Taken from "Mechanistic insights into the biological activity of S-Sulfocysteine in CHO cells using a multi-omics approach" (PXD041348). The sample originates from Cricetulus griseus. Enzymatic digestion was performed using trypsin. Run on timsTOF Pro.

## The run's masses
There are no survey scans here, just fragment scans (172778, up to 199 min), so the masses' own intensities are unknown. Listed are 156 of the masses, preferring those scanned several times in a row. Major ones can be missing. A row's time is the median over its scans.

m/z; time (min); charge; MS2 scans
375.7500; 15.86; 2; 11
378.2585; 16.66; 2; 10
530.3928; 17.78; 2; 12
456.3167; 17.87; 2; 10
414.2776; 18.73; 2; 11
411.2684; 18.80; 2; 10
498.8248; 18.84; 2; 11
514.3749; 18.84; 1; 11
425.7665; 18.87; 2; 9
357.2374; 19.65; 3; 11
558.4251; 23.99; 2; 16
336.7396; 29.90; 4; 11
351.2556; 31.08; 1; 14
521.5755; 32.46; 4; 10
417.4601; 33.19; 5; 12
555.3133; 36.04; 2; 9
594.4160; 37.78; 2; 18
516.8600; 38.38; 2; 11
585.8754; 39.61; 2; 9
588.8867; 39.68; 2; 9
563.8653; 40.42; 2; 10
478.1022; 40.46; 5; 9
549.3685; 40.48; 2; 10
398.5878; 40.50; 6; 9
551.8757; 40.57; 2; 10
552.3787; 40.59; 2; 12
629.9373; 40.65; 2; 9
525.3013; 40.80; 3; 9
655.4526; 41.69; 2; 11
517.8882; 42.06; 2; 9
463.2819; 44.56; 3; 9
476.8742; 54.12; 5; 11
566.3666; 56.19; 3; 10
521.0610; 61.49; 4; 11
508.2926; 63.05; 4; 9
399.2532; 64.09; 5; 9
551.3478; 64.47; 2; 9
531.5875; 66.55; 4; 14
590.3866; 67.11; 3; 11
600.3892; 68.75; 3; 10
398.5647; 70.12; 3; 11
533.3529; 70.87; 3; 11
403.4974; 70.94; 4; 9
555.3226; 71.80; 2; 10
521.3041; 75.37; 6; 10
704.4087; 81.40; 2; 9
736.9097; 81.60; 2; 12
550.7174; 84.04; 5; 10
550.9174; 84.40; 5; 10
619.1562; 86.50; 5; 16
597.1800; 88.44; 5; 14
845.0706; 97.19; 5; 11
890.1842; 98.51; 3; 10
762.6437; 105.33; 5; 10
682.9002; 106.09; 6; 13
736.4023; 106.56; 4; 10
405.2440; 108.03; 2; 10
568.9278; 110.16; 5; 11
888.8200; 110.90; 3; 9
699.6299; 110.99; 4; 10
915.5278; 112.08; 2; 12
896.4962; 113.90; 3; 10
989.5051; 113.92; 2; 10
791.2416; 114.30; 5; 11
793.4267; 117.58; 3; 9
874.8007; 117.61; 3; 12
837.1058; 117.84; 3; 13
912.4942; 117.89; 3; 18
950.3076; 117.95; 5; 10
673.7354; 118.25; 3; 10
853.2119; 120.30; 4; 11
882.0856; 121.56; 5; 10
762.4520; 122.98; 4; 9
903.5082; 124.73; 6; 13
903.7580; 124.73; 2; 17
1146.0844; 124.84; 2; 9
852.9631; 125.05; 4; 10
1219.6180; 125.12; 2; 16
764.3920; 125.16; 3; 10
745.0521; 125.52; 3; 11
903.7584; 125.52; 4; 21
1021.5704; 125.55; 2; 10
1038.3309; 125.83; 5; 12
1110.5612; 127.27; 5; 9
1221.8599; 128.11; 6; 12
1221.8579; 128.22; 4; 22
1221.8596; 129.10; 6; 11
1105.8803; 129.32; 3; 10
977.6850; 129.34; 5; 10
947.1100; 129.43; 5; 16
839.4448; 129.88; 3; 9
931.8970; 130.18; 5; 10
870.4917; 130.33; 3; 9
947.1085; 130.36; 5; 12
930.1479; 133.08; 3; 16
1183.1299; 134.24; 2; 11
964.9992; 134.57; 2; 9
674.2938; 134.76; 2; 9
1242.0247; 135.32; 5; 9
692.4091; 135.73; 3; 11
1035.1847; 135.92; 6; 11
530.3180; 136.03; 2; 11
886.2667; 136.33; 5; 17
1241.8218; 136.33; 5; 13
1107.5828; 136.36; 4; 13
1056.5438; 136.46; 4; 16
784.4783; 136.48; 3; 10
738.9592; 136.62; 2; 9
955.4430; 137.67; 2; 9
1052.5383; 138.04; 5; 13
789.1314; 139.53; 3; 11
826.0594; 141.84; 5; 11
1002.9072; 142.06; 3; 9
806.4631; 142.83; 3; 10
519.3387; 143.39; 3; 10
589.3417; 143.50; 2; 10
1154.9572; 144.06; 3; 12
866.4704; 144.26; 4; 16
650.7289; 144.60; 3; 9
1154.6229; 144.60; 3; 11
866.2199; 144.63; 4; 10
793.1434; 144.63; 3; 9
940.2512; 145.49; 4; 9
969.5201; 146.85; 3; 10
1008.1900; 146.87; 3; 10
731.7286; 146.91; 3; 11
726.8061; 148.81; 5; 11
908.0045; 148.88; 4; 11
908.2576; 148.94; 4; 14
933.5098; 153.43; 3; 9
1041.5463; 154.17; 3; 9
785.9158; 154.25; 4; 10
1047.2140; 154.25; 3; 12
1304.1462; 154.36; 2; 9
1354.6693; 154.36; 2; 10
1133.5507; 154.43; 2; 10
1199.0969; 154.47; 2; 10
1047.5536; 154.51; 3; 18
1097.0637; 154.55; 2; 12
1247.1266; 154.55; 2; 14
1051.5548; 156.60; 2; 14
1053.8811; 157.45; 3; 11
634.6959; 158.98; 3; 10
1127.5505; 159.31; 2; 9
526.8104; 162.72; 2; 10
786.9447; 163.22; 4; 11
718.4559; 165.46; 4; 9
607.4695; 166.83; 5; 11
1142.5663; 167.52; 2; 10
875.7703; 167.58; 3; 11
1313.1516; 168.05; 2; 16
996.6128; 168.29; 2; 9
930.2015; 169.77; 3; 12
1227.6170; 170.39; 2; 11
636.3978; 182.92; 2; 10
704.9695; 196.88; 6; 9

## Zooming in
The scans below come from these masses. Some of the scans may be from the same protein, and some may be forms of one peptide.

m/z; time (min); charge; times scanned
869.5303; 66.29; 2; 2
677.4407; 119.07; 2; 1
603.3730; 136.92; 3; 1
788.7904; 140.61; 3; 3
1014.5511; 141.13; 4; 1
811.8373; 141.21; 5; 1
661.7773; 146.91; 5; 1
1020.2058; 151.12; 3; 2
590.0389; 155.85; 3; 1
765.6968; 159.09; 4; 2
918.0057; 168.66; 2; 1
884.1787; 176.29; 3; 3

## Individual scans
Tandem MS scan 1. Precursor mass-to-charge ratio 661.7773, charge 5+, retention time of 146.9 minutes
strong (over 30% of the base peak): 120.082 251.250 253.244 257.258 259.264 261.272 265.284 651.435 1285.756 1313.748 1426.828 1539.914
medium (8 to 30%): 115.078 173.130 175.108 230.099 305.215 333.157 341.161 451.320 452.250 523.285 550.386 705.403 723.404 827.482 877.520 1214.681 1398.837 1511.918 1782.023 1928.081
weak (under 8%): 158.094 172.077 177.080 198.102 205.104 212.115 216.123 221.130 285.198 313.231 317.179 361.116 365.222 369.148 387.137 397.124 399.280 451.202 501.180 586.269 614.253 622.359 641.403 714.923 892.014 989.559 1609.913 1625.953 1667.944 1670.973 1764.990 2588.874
Peptide candidates: none found

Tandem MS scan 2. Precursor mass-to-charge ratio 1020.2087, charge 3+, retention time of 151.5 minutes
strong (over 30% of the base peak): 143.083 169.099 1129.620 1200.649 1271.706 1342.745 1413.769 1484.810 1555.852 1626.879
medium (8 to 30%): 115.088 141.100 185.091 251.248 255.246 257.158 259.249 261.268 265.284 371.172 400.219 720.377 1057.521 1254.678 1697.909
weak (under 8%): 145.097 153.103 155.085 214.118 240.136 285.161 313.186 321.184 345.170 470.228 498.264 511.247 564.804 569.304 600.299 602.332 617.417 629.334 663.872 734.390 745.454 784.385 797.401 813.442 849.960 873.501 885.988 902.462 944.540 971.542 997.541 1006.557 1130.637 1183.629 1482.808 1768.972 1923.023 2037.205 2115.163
Peptide candidates:
1) [+304.2071]-LAQQQANAAAAAAAAAAATATTTAATTPAAAA | 90%
Source protein: F-box-like/WD repeat-containing protein TBL1X isoform X1 (LOC100755304, A0A8C2M972)
Fragment assignments:
214.12 y3-18
400.22 y5
745.45 b4
873.50 b5
944.54 b6
1129.62 b8
1183.63 b9-17
1200.65 b9
1254.68 b10-17
1271.71 b10
1342.75 b11
1413.77 b12
1484.81 b13
1555.85 b14
1626.88 b15
1697.91 b16
1768.97 b17
1923.02 b19-18

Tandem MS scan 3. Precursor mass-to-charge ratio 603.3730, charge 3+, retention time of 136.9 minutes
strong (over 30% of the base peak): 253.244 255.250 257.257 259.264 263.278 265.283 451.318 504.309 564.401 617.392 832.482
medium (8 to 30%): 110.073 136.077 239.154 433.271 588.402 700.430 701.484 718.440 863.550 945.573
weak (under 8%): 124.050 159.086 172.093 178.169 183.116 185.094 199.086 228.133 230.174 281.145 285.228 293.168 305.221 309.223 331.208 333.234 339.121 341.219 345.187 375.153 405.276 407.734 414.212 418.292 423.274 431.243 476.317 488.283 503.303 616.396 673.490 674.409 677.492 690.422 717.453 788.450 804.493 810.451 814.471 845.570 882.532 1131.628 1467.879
Peptide candidates:
1) [+304.2071]-QALTNLGEILK[+304.2071] | 99%
Source protein: 2-iminobutanoate/2-iminopropanoate deaminase (Rida, A0A9J7K1U6)
Fragment assignments:
405.28 a1
423.27 y5-18^2
433.27 b1
451.32 y1
476.32 a2
504.31 b2
564.40 y2
617.39 b3
677.49 y3
700.43 b4-18
718.44 b4
804.49 a5
814.47 b5-18
832.48 b5
863.55 y5
945.57 b6
1131.63 b8

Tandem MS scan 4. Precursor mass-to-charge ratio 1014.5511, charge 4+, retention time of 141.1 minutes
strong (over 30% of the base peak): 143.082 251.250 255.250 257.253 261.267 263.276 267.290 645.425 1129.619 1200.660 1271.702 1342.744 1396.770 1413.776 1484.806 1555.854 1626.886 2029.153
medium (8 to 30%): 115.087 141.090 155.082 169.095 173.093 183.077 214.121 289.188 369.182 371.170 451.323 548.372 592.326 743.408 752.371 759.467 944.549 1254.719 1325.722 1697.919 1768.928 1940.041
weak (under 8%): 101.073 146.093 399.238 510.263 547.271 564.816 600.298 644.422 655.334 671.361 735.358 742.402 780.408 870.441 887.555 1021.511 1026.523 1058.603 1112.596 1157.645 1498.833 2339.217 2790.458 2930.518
Relative to scan 2, this peptide measures about 996.57 Da heavier. Shared peaks include scan 2's b9, b10, b11, b12, b13, b14, b15 and b16. Shifted by that mass: scan 2's y5 to 1396.77 (y11 here).
Peptide candidates:
1) [+304.2071]-LAQQQANAAAAAAAAAAATATTTAATTPAAAAQQNPPK[+304.2071] | 90%
Source protein: F-box-like/WD repeat-containing protein TBL1X isoform X1 (LOC100755304, A0A8C2M972)
Fragment assignments:
115.09 internal-AA-28
143.08 internal-AA
155.08 internal-AT-18
169.10 internal-PA
173.09 internal-AT
371.17 internal-QQN
451.32 y1
510.26 internal-PAAAAQ
548.37 y2
645.43 y3
759.47 y4
944.55 b6
1058.60 b7
1112.60 b8-17
1129.62 b8
1157.65 y8
1200.66 b9
1271.70 b10
1325.72 b11-17
1342.74 b11
1396.77 y11
1413.78 b12
1484.81 b13
1555.85 b14
1626.89 b15
1697.92 b16
1768.93 b17

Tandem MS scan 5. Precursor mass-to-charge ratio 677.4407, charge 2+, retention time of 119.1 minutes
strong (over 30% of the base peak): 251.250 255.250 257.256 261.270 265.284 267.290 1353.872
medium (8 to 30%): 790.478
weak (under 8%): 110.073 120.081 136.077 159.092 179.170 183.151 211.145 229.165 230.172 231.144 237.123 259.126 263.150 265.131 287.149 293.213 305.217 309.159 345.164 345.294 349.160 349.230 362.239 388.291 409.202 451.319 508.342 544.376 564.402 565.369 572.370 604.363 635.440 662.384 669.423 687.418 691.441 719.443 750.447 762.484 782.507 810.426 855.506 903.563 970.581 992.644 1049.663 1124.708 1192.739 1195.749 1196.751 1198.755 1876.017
Peptide candidates:
1) [+304.2071]-GPIFALK[+304.2071] | 65%
2) [+304.2071]-GPLFAIK[+304.2071] | 25%
Source protein: F-box-like/WD repeat-containing protein TBL1X isoform X1 (LOC100755304, A0A8C2M972)
Fragment assignments for the first candidate:
120.08 immonium F
362.24 b1
451.32 y1
544.38 a3
564.40 y2
572.37 b3
635.44 y3
691.44 a4
719.44 b4
762.48 a5
782.51 y4
790.48 b5
903.56 b6
992.64 y6
1353.87 precursor

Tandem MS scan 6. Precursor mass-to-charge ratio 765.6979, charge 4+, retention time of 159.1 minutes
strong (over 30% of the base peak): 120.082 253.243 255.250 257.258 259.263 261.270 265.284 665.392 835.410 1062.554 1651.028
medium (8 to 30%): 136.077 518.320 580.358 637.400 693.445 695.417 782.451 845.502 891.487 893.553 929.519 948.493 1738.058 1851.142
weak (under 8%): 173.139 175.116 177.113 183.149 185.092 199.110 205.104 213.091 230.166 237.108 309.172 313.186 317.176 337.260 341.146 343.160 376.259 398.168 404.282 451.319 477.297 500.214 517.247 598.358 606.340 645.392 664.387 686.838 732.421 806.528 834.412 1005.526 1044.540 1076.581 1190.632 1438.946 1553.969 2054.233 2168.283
Peptide candidates:
1) [+304.2071]-VNFPENGFLSPDK[+304.2071]LSLLEK[+304.2071] | 99%
Source protein: DnaJ homolog subfamily A member 1 (Dnaja1, Q76G10)
Fragment assignments:
120.08 immonium F
341.15 internal-PEN
398.17 internal-PENG
404.28 b1
451.32 y1
518.32 b2
580.36 y2
637.40 a3
645.39 internal-PDK[+304.2071]
665.39 b3
693.45 y3
732.42 internal-SPDK[+304.2071]
806.53 y4
845.50 internal-PDK[+304.2071]LS
891.49 b5
893.55 y5
1005.53 b6
1044.54 b7-18
1062.55 b7
1438.95 y7
1553.97 y8
1651.03 y9
1738.06 y10
1851.14 y11

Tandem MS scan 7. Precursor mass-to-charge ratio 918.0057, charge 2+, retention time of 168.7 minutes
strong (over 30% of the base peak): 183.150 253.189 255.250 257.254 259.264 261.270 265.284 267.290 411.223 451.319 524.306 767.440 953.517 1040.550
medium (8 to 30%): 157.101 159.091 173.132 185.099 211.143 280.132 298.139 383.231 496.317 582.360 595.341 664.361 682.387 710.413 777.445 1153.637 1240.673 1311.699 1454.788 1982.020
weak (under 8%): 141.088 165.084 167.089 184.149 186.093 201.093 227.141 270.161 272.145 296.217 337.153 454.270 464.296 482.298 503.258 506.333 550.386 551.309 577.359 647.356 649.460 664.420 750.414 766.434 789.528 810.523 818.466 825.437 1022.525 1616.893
Peptide candidates:
1) [+42.0106]-ASPIIASLSWGQMK[+304.2071] | 99%
Source protein: Mth938 domain-containing protein (Aamdc, A0A3L7HXE7)
Fragment assignments:
159.09 immonium W
280.13 b3-18
298.14 b3
383.23 a4
411.22 b4
451.32 y1
482.30 internal-PIIAS
524.31 b5
582.36 y2
595.34 b6
647.36 y9-18^2
664.36 b7-18
710.41 y3
750.41 y4-17
767.44 y4
777.45 b8-18
953.52 y5
1040.55 y6
1153.64 y7
1240.67 y8
1311.70 y9

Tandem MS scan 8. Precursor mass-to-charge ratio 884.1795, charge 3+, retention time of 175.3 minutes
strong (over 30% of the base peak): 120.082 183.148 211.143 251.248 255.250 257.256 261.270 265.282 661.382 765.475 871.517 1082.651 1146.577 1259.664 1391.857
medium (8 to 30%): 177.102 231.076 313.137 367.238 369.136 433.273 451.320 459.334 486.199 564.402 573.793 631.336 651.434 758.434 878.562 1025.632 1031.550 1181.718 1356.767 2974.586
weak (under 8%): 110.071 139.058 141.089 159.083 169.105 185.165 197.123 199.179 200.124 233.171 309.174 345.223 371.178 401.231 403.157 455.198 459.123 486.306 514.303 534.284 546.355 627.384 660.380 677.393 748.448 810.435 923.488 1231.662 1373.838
Peptide candidates:
1) [+304.2071]-QLDPLC[+57.0215]DIPLVGFINSLK[+304.2071] | 99%
Source protein: U3 small nucleolar RNA-interacting protein 2 (H671_4g12098, A0A061I863)
Fragment assignments:
120.08 immonium F
183.15 internal-PL-28
211.14 internal-PL
433.27 b1
451.32 y1
486.20 internal-DPLC[+57.0215]
514.30 internal-PLVGF
546.36 b2
564.40 y2
627.38 internal-PLVGFI
651.43 y3
661.38 b3
748.45 y4-17
758.43 b4
765.48 y4
871.52 b5
878.56 y5
1025.63 y6
1031.55 b6
1082.65 y7
1146.58 b7
1181.72 y8
1231.66 a8
1259.66 b8
1373.84 y10-18
1391.86 y10

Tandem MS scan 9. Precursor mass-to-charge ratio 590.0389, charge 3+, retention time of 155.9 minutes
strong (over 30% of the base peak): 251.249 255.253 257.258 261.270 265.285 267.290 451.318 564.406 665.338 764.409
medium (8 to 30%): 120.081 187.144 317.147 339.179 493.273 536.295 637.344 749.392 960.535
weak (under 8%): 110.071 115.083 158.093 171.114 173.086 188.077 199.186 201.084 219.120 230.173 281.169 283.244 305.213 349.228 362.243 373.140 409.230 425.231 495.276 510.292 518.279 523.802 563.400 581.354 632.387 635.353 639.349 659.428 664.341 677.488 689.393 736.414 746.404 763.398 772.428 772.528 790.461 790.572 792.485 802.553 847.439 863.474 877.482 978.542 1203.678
Peptide candidates:
1) [+304.2071]-SGSEVLTLLLK[+304.2071] | 99%
Source protein: Telomere-associated protein RIF1 (Rif1, A0A9J7G6T6)
Fragment assignments:
305.21 intact tag
451.32 y1
536.30 b3
564.41 y2
637.34 a4
665.34 b4
677.49 y3
736.41 a5
746.40 b5-18
764.41 b5
790.57 y4
877.48 b6
960.54 b7-18
978.54 b7

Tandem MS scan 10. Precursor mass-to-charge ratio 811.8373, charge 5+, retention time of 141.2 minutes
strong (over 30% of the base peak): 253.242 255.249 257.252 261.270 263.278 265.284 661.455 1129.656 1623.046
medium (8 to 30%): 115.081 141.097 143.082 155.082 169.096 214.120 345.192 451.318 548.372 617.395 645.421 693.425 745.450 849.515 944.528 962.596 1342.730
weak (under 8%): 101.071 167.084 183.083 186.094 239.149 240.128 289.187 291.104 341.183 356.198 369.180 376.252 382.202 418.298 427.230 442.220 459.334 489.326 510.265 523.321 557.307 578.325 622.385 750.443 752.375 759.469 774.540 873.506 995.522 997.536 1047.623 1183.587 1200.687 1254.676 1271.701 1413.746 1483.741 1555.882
The same neutral mass as scan 4, in a different charge state and at about the same time. The peaks in common include that scan's b9, b10, b11, y1, y2, y3 and y4.
Peptide candidates:
1) [+304.2071]-LAQQQANAAAAAAAAAAATATTTAATTPAAAAQQNPPK[+304.2071] | 90%
Source protein: F-box-like/WD repeat-containing protein TBL1X isoform X1 (LOC100755304, A0A8C2M972)
Fragment assignments:
101.07 immonium Q
418.30 b1
451.32 y1
489.33 b2
548.37 y2
617.40 b3
645.42 y3
745.45 b4
759.47 y4
873.51 b5
1200.69 b9
1254.68 b10-17
1271.70 b10
1342.73 b11
Further peaks fit a co-eluting peptide: [+304.2071]-AFVAGVLPLK[+304.2071], 2+, precursor 812.03. Ions: b2 523.32, b3 622.39, y3 661.46, b4 693.43, b5 750.44, y4 774.54, b6 849.52, b7 962.60

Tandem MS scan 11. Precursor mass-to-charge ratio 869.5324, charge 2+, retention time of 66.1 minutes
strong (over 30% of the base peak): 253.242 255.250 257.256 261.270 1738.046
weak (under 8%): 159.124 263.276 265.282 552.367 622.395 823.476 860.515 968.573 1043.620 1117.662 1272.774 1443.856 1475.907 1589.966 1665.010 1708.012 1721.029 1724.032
Peptide candidates: unassigned

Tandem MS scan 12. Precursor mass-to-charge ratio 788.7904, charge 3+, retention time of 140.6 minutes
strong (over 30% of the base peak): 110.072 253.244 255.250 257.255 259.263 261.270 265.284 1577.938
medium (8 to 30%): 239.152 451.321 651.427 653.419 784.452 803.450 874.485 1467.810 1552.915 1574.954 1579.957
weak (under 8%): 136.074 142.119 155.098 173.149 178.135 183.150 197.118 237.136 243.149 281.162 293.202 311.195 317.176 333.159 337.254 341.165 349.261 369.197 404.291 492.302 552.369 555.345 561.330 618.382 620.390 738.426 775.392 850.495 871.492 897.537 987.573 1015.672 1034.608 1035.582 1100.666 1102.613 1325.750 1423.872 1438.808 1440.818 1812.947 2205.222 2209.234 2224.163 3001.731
Peptide candidates:
1) [+304.2071]-QQEIALITEHLMTTK[+304.2071] | 99%
Source protein: Telomere-associated protein RIF1 (Rif1, A0A9J7G6T6)
Fragment assignments:
110.07 immonium H
451.32 y1
552.37 y2
561.33 b2
653.42 y3
784.45 y4
803.45 b4
874.49 b5
897.54 y5
987.57 b6
1034.61 y6
1100.67 b7
1467.81 b10

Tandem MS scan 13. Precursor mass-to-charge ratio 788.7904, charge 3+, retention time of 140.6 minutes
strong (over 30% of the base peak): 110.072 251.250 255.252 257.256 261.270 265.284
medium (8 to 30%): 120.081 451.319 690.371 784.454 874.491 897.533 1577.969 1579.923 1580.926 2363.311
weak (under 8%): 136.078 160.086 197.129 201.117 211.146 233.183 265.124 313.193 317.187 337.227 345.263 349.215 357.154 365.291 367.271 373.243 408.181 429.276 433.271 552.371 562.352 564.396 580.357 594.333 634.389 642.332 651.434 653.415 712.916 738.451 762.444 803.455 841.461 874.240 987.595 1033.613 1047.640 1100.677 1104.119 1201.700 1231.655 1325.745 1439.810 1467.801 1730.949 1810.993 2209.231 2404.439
Same precursor as scan 12 and at about the same time. Shared peaks include scan 12's b6, b7, b10, y1, y2, y3, y4 and y5.
Peptide candidates:
1) [+304.2071]-QQEIALITEHLMTTK[+304.2071] | 99%
Source protein: Telomere-associated protein RIF1 (Rif1, A0A9J7G6T6)
Fragment assignments:
110.07 immonium H
433.27 b1
451.32 y1
552.37 y2
653.42 y3
690.37 b3
784.45 y4
803.46 b4
874.49 b5
897.53 y5
987.60 b6
1100.68 b7
1201.70 b8
1439.81 a10
1467.80 b10
1580.93 b11

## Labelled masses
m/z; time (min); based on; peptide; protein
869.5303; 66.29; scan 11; not assigned; -
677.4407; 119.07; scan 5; [+304.2071]-GPIFALK[+304.2071] (I or L uncertain); F-box-like/WD repeat-containing protein TBL1X isoform X1 (A0A8C2M972)
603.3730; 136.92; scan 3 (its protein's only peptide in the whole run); [+304.2071]-QALTNLGEILK[+304.2071]; Rida (rests on one peptide)
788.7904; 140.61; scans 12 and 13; [+304.2071]-QQEIALITEHLMTTK[+304.2071]; Rif1
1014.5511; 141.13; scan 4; [+304.2071]-LAQQQANAAAAAAAAAAATATTTAATTPAAAAQQNPPK[+304.2071]; F-box-like/WD repeat-containing protein TBL1X isoform X1 (A0A8C2M972)
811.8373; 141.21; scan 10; [+304.2071]-LAQQQANAAAAAAAAAAATATTTAATTPAAAAQQNPPK[+304.2071]; F-box-like/WD repeat-containing protein TBL1X isoform X1 (A0A8C2M972)
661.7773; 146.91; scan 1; not assigned; -
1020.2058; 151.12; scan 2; [+304.2071]-LAQQQANAAAAAAAAAAATATTTAATTPAAAA; F-box-like/WD repeat-containing protein TBL1X isoform X1 (A0A8C2M972)
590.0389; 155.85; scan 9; [+304.2071]-SGSEVLTLLLK[+304.2071]; Rif1
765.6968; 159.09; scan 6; [+304.2071]-VNFPENGFLSPDK[+304.2071]LSLLEK[+304.2071]; Dnaja1
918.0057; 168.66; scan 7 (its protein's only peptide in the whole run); [+42.0106]-ASPIIASLSWGQMK[+304.2071]; Aamdc (rests on one peptide)
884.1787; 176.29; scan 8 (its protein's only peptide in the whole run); [+304.2071]-QLDPLC[+57.0215]DIPLVGFINSLK[+304.2071]; U3 small nucleolar RNA-interacting protein 2 (A0A061I863) (rests on one peptide)

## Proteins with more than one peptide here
- Scans 2, 4, 5 and 10: 3 peptides of F-box-like/WD repeat-containing protein TBL1X isoform X1 (LOC100755304, A0A8C2M972). These scans cover residues 146-183 and 324-330 of its 571 residues.
- Scans 9, 12 and 13: 2 peptides of Telomere-associated protein RIF1 (Rif1, A0A9J7G6T6). These scans cover residues 218-232 and 521-531 of its 2429 residues.